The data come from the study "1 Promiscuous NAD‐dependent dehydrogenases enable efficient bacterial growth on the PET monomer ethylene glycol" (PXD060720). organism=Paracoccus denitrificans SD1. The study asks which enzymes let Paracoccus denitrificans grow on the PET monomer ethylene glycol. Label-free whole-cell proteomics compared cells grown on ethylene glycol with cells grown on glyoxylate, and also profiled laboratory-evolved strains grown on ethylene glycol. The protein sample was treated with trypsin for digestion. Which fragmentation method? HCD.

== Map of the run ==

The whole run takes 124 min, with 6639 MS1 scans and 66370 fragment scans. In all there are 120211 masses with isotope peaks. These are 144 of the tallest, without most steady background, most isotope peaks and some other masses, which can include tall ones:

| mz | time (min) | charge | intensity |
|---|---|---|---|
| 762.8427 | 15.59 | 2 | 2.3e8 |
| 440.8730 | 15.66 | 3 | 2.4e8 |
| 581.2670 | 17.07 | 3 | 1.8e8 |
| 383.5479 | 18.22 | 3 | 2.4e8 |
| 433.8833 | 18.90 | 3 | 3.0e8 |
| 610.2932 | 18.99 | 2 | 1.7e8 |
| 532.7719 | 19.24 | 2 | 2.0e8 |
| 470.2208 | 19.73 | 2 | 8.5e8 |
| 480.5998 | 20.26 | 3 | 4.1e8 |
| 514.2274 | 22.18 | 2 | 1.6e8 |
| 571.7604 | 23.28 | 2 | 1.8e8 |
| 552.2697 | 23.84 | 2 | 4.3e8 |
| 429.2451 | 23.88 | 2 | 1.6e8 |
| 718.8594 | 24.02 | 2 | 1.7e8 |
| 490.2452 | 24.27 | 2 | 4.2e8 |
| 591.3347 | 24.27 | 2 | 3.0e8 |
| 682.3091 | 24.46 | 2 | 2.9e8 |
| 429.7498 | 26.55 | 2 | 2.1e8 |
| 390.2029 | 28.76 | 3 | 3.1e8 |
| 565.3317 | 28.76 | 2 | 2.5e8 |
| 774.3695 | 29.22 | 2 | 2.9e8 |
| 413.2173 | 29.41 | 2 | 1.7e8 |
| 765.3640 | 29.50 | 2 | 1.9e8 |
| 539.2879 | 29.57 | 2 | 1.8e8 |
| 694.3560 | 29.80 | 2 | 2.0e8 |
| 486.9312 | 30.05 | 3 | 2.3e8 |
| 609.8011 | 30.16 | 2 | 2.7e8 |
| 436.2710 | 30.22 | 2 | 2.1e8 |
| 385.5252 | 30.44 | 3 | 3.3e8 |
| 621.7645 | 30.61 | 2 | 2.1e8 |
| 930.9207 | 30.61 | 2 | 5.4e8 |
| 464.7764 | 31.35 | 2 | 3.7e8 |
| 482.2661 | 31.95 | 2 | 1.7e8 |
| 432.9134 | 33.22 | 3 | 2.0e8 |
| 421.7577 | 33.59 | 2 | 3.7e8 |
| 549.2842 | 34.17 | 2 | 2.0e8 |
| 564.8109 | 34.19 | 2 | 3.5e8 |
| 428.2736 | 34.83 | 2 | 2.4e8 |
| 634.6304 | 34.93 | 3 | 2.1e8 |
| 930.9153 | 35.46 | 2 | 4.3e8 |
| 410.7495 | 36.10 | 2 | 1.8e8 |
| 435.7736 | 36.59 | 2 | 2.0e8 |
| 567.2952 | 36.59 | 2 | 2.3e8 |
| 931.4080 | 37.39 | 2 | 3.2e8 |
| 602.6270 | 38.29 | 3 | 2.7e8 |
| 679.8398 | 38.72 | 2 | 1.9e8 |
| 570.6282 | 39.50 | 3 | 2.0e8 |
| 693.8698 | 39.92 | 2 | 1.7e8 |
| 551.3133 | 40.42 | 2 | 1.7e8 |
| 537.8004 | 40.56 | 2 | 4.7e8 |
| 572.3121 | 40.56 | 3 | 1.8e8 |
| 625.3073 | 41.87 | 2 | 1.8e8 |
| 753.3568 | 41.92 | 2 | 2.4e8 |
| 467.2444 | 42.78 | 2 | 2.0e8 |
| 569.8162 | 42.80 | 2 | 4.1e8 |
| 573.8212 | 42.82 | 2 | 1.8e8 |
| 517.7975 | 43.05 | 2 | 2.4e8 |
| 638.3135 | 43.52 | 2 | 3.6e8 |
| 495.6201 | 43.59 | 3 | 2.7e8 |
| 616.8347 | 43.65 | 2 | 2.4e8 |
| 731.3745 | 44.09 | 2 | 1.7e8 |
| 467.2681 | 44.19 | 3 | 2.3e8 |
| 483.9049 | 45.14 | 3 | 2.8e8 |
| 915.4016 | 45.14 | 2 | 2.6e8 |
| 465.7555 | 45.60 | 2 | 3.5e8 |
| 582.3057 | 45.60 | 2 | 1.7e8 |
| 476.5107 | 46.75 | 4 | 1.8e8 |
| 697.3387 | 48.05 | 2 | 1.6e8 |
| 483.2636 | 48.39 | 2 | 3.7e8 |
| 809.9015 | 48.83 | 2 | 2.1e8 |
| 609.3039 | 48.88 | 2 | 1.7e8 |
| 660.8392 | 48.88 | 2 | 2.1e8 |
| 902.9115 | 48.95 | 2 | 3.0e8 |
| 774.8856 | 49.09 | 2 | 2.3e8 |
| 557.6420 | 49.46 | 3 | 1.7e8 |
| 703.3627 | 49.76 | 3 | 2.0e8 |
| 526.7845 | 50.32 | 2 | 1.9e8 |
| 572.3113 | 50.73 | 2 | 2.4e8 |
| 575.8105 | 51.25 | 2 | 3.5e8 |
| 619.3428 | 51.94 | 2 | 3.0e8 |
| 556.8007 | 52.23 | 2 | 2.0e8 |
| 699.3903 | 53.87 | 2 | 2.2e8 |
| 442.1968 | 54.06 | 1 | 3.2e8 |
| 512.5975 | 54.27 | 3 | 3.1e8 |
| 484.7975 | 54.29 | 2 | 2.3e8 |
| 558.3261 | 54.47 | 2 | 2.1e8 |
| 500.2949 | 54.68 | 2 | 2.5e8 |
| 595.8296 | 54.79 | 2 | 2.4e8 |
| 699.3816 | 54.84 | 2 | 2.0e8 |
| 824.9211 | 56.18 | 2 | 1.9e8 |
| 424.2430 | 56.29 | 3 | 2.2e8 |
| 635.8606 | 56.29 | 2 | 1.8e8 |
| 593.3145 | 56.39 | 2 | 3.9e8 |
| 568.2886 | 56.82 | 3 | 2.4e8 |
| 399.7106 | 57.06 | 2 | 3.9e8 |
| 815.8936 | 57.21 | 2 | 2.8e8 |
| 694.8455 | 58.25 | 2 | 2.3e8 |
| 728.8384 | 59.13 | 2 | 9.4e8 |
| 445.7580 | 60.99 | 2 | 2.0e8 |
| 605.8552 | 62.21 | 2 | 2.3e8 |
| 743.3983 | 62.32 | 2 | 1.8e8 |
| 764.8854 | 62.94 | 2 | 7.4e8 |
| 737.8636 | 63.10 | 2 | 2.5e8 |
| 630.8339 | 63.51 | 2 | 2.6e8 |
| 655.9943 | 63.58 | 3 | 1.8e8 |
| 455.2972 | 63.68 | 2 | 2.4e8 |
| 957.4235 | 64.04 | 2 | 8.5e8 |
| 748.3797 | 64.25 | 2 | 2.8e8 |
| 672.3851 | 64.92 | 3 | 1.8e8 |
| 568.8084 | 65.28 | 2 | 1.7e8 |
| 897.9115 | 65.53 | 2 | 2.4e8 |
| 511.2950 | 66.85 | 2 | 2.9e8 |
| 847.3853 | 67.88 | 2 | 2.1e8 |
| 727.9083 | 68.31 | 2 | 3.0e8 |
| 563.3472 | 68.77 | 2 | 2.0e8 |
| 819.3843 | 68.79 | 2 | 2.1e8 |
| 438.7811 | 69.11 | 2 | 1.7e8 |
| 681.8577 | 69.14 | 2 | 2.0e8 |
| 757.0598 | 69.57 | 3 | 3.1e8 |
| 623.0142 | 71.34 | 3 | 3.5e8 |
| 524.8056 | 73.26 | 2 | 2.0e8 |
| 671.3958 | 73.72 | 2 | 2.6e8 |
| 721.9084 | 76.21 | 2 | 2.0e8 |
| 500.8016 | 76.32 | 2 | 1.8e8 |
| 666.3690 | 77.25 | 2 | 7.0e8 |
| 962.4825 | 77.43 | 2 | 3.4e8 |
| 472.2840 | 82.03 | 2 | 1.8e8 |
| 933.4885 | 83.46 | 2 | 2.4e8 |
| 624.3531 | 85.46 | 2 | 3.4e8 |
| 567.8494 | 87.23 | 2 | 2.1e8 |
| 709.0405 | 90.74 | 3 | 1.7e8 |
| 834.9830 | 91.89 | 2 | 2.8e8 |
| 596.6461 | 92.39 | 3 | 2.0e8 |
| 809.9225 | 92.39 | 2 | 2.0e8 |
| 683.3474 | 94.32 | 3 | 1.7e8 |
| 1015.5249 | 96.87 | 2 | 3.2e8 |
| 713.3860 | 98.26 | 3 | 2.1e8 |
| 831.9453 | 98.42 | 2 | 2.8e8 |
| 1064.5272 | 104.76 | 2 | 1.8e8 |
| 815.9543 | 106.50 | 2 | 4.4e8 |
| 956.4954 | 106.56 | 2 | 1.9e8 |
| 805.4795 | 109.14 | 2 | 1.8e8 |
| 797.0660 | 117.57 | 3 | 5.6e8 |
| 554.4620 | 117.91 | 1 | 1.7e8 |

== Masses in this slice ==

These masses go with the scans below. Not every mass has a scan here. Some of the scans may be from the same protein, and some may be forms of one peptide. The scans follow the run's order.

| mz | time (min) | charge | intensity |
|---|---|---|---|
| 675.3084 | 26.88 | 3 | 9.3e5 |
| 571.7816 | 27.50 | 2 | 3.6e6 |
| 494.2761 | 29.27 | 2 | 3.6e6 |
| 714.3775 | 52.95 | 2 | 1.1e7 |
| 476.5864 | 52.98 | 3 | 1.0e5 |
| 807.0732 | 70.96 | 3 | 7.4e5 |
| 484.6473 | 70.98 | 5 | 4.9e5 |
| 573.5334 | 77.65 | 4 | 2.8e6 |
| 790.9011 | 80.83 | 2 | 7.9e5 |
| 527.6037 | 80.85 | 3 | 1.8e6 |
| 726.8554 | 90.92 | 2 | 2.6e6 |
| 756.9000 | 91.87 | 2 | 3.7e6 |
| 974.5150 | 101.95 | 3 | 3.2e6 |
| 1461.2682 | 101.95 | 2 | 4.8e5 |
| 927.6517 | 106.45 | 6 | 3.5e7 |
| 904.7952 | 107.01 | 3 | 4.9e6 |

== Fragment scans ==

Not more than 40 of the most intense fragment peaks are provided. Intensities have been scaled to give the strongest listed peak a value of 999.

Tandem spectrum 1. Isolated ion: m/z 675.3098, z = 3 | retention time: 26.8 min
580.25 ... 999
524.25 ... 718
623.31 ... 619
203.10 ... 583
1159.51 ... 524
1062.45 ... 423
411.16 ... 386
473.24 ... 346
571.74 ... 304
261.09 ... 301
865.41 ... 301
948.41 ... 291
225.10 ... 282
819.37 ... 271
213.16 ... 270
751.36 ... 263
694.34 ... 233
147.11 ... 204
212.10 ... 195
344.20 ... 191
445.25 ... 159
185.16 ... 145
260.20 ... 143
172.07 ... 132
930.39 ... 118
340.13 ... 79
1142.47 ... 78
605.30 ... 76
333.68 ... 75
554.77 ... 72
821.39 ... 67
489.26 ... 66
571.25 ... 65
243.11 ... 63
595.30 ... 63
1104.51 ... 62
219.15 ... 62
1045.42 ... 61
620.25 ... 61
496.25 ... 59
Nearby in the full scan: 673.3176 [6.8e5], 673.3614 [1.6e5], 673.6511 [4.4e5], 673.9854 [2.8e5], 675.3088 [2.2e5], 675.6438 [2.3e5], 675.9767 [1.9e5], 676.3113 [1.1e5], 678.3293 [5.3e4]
Fragment annotation: no ion series assigned
Likeliest peptide: none found

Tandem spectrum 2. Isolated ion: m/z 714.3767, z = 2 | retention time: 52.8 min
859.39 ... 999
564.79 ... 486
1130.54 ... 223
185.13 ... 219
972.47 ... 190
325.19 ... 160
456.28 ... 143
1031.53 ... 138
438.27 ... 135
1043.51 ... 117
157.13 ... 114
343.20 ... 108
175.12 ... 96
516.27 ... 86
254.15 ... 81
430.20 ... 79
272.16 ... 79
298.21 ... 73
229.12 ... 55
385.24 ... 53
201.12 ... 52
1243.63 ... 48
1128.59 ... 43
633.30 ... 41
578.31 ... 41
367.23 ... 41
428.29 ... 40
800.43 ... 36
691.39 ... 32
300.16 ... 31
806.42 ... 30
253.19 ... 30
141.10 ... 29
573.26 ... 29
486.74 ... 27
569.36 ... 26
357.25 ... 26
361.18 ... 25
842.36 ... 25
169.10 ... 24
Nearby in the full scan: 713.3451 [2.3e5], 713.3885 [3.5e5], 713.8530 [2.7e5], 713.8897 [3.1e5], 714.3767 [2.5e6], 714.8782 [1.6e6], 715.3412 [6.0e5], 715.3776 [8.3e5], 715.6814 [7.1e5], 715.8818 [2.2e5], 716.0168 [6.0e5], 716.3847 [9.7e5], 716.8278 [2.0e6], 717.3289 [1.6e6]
Fragment annotation: y1 (175.12) | y6 (633.30) | y8 (859.39) | y8 2+ (430.20) | y9 (972.47) | y9 2+ (486.74) | y10 (1043.51) | y11 (1130.54) | y12 (1243.63) | b2 (185.13) | b3 (298.21) | b4 (385.24) | b5 (456.28) | b6 (569.36) | y8-NH3 (842.36) | b4-H2O (367.23) | b5-H2O (438.27) | a2 (157.13) | a4 (357.25) | a5 (428.29) | internal LS (201.12) | internal LSA-H2O (254.15) | internal LSA (272.16)
Likeliest peptide: ALLSALPENATGDR (confidence 99%)
From: ABC transporter related protein (Pden_1668, A1B2M1)
Probably co-isolated: LDAPPQDLGFAGAR/2 at m/z 714.37, with b2 (229.12) | b3 (300.16) | y6 (578.31) | y7 (691.39) | y8 (806.42) | y10 (1031.53)

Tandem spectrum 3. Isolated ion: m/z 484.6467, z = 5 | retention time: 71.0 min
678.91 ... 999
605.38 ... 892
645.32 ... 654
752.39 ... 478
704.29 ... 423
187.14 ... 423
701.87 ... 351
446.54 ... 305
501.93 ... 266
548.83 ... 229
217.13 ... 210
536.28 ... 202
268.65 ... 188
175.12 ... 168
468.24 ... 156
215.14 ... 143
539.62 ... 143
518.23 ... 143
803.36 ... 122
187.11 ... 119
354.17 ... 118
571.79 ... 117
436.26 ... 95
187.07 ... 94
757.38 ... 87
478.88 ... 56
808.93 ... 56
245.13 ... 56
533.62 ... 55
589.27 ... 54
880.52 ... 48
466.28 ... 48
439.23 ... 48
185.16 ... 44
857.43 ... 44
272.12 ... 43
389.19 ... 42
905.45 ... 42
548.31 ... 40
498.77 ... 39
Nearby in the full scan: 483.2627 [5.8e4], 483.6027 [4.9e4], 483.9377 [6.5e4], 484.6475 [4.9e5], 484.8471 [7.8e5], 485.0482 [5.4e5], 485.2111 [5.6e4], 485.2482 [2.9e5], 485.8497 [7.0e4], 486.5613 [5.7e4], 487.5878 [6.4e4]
Fragment annotation: y1 (175.12) | y3 (439.23) | y4 (536.28) | y4 2+ (268.65) | y7 (857.43) | y9 2+ (571.79) | y10 2+ (645.32) | y11 2+ (701.87) | y11 3+ (468.24) | y12 2+ (752.39) | y12 3+ (501.93) | y13 2+ (808.93) | y13 3+ (539.62) | b3 (389.19) | b4 (518.23) | b5 (589.27) | b6 (704.29) | b7 (803.36) | internal AD (187.07) | internal LT-CO (187.14) | internal LT (215.14)
Likeliest peptide: KMEEADVLTLFERPSHPYTR (confidence 99%)
From: ABC transporter related protein (Pden_1668, A1B2M1)

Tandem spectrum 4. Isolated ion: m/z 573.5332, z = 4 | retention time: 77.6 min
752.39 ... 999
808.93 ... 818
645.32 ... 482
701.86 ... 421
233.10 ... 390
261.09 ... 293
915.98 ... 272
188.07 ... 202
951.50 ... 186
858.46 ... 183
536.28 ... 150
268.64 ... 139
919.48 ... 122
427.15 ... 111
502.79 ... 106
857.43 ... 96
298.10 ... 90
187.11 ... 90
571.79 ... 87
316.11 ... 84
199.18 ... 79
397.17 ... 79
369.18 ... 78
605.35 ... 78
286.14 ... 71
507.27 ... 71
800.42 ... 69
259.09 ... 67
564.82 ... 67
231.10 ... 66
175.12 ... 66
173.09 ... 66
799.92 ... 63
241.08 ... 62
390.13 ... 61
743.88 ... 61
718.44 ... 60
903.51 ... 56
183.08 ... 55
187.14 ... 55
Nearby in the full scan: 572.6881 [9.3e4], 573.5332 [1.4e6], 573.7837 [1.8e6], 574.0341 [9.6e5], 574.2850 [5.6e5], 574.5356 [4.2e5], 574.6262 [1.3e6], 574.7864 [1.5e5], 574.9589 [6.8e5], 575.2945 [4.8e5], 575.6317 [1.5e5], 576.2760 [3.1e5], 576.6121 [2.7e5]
Relative to scan 3, this peptide measures about 128.09 Da lighter. Recurring here: scan 3's y4, y4 2+, y7, y9 2+, y10 2+, y11 2+, y12 2+ and y13 2+. Shifted by that mass: that scan's b3 to 261.09 (b2 here), b4 to 390.13 (b3 here).
Fragment annotation: y1 (175.12) | y4 (536.28) | y4 2+ (268.64) | y7 (857.43) | y8 2+ (507.27) | y9 2+ (571.79) | y10 2+ (645.32) | y11 2+ (701.86) | y12 2+ (752.39) | y13 2+ (808.93) | y14 2+ (858.46) | y15 2+ (915.98) | y16 2+ (951.50) | b2 (261.09) | b3 (390.13) | y12-NH3 2+ (743.88) | y13-H2O 2+ (799.92) | y13-NH3 2+ (800.42) | a2 (233.10) | internal EE-CO (231.10) | internal EE-H2O (241.08) | internal EE (259.09) | internal ADV (286.14) | internal EAD-H2O (298.10) | internal EAD (316.11)
Likeliest peptide: MEEADVLTLFERPSHPYTR (confidence 99%)
From: ABC transporter related protein (Pden_1668, A1B2M1)

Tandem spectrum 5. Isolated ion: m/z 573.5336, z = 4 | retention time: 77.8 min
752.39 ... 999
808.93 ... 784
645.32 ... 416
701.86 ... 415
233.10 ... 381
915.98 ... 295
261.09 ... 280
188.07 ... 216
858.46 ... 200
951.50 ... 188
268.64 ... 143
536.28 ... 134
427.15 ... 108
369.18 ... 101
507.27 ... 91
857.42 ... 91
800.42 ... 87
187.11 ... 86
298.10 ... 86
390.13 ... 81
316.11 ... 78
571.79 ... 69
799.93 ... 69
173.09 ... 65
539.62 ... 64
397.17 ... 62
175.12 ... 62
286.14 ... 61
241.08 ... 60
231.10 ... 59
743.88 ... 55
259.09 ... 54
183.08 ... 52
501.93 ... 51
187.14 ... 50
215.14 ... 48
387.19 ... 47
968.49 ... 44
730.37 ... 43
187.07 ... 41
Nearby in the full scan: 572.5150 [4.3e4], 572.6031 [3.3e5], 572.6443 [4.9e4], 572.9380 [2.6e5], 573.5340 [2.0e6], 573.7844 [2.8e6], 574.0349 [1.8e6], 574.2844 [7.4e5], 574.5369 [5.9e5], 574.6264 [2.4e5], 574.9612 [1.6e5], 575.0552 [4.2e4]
The same precursor as scan 4 and at about the same time. Shared peaks include that scan's y9 2+, y10 2+, y11 2+, y12 2+, y13 2+, y14 2+, y15 2+ and y16 2+.
Fragment annotation: y1 (175.12) | y4 (536.28) | y4 2+ (268.64) | y7 (857.42) | y8 2+ (507.27) | y9 2+ (571.79) | y10 2+ (645.32) | y11 2+ (701.86) | y12 2+ (752.39) | y12 3+ (501.93) | y13 2+ (808.93) | y13 3+ (539.62) | y14 2+ (858.46) | y15 2+ (915.98) | y16 2+ (951.50) | b2 (261.09) | b3 (390.13) | y12-NH3 2+ (743.88) | y13-H2O 2+ (799.93) | y13-NH3 2+ (800.42) | a2 (233.10) | internal AD (187.07) | internal LT-CO (187.14) | internal LT (215.14) | internal EE-CO (231.10) | internal EE-H2O (241.08) | internal EE (259.09) | internal ADV (286.14) | internal EAD-H2O (298.10) | internal EAD (316.11)
Likeliest peptide: MEEADVLTLFERPSHPYTR (confidence 99%)
From: ABC transporter related protein (Pden_1668, A1B2M1)

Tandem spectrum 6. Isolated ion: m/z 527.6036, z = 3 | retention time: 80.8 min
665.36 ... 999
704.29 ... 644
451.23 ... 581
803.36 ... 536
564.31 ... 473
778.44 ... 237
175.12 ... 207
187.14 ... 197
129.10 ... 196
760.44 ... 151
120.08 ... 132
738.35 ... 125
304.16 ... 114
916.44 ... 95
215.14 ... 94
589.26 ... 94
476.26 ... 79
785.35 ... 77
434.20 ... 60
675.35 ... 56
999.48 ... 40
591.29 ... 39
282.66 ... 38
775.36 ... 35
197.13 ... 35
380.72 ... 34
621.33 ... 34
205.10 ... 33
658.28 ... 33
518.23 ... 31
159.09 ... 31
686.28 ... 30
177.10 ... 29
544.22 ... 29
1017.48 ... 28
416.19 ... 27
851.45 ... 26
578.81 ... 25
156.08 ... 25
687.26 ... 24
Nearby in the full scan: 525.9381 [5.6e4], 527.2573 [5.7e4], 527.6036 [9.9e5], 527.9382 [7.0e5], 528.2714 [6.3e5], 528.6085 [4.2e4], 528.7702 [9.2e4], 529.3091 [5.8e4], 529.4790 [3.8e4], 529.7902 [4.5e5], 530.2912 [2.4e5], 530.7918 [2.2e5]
Relative to scan 3, the neutral mass is about 838.41 Da lighter. Shared peaks include scan 3's b4, b5, b6, b7 and y1. Moved by the same mass, divided by the ion's charge: scan 3's y11 2+ to 282.66 (y4 2+ here).
Fragment annotation: y1 (175.12) | y2 (304.16) | y3 (451.23) | y4 (564.31) | y4 2+ (282.66) | y5 (665.36) | y6 (778.44) | b4 (518.23) | b5 (589.26) | b6 (704.29) | b7 (803.36) | b8 (916.44) | y3-NH3 (434.20) | y6-H2O (760.44) | y6-H2O 2+ (380.72) | b6-H2O (686.28) | b6-NH3 (687.26) | b7-H2O (785.35) | b9-H2O (999.48) | a7 (775.36) | internal LT-CO (187.14) | internal LT-H2O (197.13) | internal LT (215.14) | immonium F (120.08)
Likeliest peptide: KMEEADVLTLFER (confidence 99%)
From: ABC transporter related protein (Pden_1668, A1B2M1)

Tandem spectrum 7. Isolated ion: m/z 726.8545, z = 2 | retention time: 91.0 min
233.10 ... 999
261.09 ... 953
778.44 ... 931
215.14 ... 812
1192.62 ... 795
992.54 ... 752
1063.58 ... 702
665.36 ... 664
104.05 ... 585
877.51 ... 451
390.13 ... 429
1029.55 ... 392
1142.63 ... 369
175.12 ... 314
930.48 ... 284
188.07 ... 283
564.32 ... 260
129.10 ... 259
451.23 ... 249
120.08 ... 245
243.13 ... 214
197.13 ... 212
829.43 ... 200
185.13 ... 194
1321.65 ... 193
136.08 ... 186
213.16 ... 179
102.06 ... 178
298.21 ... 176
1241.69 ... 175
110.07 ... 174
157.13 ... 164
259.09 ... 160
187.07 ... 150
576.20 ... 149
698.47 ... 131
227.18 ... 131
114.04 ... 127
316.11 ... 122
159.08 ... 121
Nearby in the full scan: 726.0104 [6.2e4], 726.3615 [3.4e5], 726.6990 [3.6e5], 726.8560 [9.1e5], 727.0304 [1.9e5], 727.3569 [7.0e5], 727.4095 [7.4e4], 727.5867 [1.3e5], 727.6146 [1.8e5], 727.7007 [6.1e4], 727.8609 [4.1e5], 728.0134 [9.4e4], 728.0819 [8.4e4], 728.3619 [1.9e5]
Relative to scan 6, the neutral mass is about 128.09 Da lighter. The peaks in common include scan 6's y1, y3, y4, y5 and y6. Shifted by that mass: scan 6's b4 to 390.13 (b3 here), b6 to 576.20 (b5 here).
Fragment annotation: y1 (175.12) | y3 (451.23) | y4 (564.32) | y5 (665.36) | y6 (778.44) | y7 (877.51) | y8 (992.54) | y9 (1063.58) | y10 (1192.62) | b2 (261.09) | b3 (390.13) | b5 (576.20) | a2 (233.10) | internal AD-CO (159.08) | internal AD (187.07) | internal LT-H2O (197.13) | internal VL (213.16) | internal LT (215.14) | internal EE (259.09) | internal EAD (316.11) | immonium E (102.06) | immonium M (104.05) | immonium F (120.08)
Likeliest peptide: MEEADVLTLFER (confidence 99%)
From: ABC transporter related protein (Pden_1668, A1B2M1)

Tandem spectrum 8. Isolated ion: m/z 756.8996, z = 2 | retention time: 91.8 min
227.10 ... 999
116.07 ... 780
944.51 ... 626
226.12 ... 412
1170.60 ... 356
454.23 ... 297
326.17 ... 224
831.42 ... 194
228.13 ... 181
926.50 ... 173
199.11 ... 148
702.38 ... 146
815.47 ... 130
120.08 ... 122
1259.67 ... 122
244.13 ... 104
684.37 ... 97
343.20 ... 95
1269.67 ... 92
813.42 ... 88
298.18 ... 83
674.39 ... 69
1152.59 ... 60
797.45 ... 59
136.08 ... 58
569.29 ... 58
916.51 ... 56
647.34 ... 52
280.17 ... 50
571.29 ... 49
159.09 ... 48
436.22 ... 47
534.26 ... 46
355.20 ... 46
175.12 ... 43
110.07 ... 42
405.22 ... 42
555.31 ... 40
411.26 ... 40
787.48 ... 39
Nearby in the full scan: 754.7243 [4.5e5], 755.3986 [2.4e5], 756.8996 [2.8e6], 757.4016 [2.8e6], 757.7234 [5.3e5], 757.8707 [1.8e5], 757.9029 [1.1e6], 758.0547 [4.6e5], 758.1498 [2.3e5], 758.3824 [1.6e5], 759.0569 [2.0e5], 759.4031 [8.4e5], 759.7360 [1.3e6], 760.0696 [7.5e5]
Fragment annotation: y1 (116.07) | y2 (244.13) | y3 (343.20) | y5 (569.29) | b4 (411.26) | b6 (555.31) | b7 (702.38) | b8 (815.47) | b9 (944.51) | b11 (1170.60) | b12 (1269.67) | y2-H2O (226.12) | y2-NH3 (227.10) | y3-NH3 (326.17) | y4-H2O (454.23) | b7-H2O (684.37) | b8-H2O (797.45) | b9-H2O (926.50) | b11-H2O (1152.59) | a7 (674.39) | a9 (916.51) | internal PT (199.11) | internal VQ (228.13) | internal PTV-H2O (280.17) | internal PTV (298.18) | internal PTVG (355.20) | internal GSFL (405.22) | immonium F (120.08)
Likeliest peptide: LPTVGSFLEPEVQP (confidence 98%)
From: ABC transporter related protein (Pden_1668, A1B2M1)

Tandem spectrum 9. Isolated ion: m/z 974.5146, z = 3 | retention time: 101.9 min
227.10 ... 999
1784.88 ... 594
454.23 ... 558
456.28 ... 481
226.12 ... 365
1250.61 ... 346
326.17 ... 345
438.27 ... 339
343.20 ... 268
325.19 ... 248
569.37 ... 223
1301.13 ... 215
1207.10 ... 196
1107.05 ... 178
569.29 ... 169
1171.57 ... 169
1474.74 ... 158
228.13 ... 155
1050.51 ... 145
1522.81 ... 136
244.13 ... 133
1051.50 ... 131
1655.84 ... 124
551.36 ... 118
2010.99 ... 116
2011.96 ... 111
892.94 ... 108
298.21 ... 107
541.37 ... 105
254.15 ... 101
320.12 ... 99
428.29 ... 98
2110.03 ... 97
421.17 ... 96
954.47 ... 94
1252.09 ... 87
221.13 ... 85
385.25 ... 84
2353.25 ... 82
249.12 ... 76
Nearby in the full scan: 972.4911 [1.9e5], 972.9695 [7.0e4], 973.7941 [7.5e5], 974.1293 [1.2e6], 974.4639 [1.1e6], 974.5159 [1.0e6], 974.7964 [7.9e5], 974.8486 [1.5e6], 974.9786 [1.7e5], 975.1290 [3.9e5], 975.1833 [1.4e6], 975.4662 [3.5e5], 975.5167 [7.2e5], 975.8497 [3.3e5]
Against scan 8, the neutral mass is about 1408.74 Da heavier. Shared peaks include scan 8's y2, y3 and y5. Moved by the same mass: that scan's b9 to 2353.25 (b23 here).
Fragment annotation: y2 (244.13) | y3 (343.20) | y5 (569.29) | b3 (298.21) | b4 (385.25) | b5 (456.28) | b6 (569.37) | b15 (1522.81) | b23 (2353.25) | y2-H2O (226.12) | y2-NH3 (227.10) | y3-H2O (325.19) | y3-NH3 (326.17) | y4-H2O (454.23) | y20-NH3 (2110.03) | b5-H2O (438.27) | b6-H2O (551.36) | a5 (428.29) | a6 (541.37) | internal VQ (228.13)
Likeliest peptide: ALLSALPENATGDRLPTVGSFLEPEVQP (confidence 90%)
From: ABC transporter related protein (Pden_1668, A1B2M1)

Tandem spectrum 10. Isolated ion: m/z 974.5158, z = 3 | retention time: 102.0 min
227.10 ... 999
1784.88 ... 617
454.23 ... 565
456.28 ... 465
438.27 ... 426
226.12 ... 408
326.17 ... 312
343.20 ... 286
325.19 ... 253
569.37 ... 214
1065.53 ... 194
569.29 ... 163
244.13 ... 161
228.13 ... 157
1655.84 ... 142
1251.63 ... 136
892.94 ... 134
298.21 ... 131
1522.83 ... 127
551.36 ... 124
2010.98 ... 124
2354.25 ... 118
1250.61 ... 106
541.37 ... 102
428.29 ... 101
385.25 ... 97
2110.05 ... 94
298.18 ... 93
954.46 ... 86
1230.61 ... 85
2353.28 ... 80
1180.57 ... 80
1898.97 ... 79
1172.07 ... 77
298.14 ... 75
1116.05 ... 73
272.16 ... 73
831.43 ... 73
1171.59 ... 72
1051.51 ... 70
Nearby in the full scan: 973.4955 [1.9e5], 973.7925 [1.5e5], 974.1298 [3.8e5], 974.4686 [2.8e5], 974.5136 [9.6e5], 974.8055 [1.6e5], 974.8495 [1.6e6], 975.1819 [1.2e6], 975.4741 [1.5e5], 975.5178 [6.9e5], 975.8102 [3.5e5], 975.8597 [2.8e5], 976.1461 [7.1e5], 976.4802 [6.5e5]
Same precursor as scan 9 and at about the same time. The peaks in common include that scan's b3, b4, b5, b6, b15, y2, y3 and y5.
Fragment annotation: y2 (244.13) | y3 (343.20) | y5 (569.29) | b3 (298.21) | b4 (385.25) | b5 (456.28) | b6 (569.37) | b15 (1522.83) | y2-H2O (226.12) | y2-NH3 (227.10) | y3-H2O (325.19) | y3-NH3 (326.17) | y4-H2O (454.23) | y20-NH3 (2110.05) | b5-H2O (438.27) | b6-H2O (551.36) | a5 (428.29) | a6 (541.37) | internal VQ (228.13) | internal LSA (272.16) | internal PTV (298.18)
Likeliest peptide: ALLSALPENATGDRLPTVGSFLEPEVQP (confidence 90%)
From: ABC transporter related protein (Pden_1668, A1B2M1)

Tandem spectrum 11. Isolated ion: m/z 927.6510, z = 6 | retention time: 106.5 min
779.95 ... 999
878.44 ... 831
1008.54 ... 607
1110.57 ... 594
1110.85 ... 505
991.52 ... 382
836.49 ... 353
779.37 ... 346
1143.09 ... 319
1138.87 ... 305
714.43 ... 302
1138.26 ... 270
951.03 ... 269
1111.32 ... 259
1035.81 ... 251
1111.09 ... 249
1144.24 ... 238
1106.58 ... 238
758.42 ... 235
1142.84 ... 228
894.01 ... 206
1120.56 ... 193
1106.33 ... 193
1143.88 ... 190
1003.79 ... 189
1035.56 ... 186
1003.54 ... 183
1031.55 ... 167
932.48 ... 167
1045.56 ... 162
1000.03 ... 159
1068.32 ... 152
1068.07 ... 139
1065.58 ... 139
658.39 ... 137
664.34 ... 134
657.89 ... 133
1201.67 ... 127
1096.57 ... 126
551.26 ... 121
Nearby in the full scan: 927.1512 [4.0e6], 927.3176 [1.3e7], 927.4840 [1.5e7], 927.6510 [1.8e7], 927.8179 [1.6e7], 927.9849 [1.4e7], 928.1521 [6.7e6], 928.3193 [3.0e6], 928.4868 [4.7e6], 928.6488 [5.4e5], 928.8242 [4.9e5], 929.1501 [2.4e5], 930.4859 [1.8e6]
Fragment annotation: no ion series assigned
Likeliest peptide: unknown

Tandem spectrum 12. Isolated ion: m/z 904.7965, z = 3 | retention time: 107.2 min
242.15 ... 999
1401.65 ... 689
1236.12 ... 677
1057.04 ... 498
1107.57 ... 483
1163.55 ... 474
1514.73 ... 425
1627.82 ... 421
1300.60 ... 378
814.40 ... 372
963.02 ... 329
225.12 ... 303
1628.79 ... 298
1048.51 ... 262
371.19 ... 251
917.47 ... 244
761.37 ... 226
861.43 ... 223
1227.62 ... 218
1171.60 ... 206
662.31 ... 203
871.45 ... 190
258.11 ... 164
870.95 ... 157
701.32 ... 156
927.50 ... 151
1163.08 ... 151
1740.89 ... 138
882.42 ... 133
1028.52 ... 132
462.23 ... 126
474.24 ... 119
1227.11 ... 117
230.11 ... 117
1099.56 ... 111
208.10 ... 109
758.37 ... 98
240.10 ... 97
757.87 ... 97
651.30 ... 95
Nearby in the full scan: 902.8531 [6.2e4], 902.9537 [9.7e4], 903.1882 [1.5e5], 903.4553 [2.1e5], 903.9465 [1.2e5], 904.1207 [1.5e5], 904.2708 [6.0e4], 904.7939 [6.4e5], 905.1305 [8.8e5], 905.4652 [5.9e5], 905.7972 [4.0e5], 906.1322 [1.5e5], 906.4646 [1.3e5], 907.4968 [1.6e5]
Fragment annotation: y4 (462.23) | y6 (662.31) | y7 (761.37) | y9 (917.47) | y10 (1048.51) | y11 (1163.55) | y12 (1300.60) | y13 (1401.65) | y13 2+ (701.32) | y14 (1514.73) | y14 2+ (757.87) | y15 (1627.82) | y15 2+ (814.40) | y16 (1740.89) | y16 2+ (870.95) | y17 2+ (927.50) | y18 2+ (963.02) | y19 2+ (1028.52) | y20 2+ (1057.04) | y21 2+ (1107.57) | y22 2+ (1171.60) | y23 2+ (1236.12) | b2 (242.15) | b3 (371.19) | y22-NH3 2+ (1163.08) | y23-H2O 2+ (1227.11) | y23-NH3 2+ (1227.62) | b2-NH3 (225.12) | internal QT (230.11) | internal QE-H2O (240.10) | internal QE (258.11) | y14 2+ isotope (758.37) | y16 2+ isotope (871.45)
Likeliest peptide: LQEQTGMALILITHDMGVVAETADR (confidence 99%)
From: ABC transporter related protein (Pden_1668, A1B2M1)

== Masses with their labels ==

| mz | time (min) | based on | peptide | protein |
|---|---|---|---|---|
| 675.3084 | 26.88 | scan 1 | unlabelled | - |
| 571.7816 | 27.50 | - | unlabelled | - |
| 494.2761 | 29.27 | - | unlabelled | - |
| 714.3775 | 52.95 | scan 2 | ALLSALPENATGDR | ABC transporter related protein (A1B2M1) |
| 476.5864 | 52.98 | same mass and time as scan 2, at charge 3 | ALLSALPENATGDR | ABC transporter related protein (A1B2M1) |
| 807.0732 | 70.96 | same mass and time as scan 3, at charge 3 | KMEEADVLTLFERPSHPYTR | ABC transporter related protein (A1B2M1) |
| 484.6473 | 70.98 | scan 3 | KMEEADVLTLFERPSHPYTR | ABC transporter related protein (A1B2M1) |
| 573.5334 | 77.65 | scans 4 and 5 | MEEADVLTLFERPSHPYTR | ABC transporter related protein (A1B2M1) |
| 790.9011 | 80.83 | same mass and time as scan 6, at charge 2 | KMEEADVLTLFER | ABC transporter related protein (A1B2M1) |
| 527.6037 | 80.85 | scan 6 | KMEEADVLTLFER | ABC transporter related protein (A1B2M1) |
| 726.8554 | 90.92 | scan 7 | MEEADVLTLFER | ABC transporter related protein (A1B2M1) |
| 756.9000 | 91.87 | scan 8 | LPTVGSFLEPEVQP | ABC transporter related protein (A1B2M1) |
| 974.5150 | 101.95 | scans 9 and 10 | ALLSALPENATGDRLPTVGSFLEPEVQP | ABC transporter related protein (A1B2M1) |
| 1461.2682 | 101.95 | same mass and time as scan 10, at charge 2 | ALLSALPENATGDRLPTVGSFLEPEVQP | ABC transporter related protein (A1B2M1) |
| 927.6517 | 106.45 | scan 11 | unlabelled | - |
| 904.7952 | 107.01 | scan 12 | LQEQTGMALILITHDMGVVAETADR | ABC transporter related protein (A1B2M1) |

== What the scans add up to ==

- Scans 2, 3, 4, 5, 6, 7, 8, 9, 10 and 12: 8 peptides of ABC transporter related protein (Pden_1668, A1B2M1). These scans cover residues 199-223 and 232-279 of its 279 residues.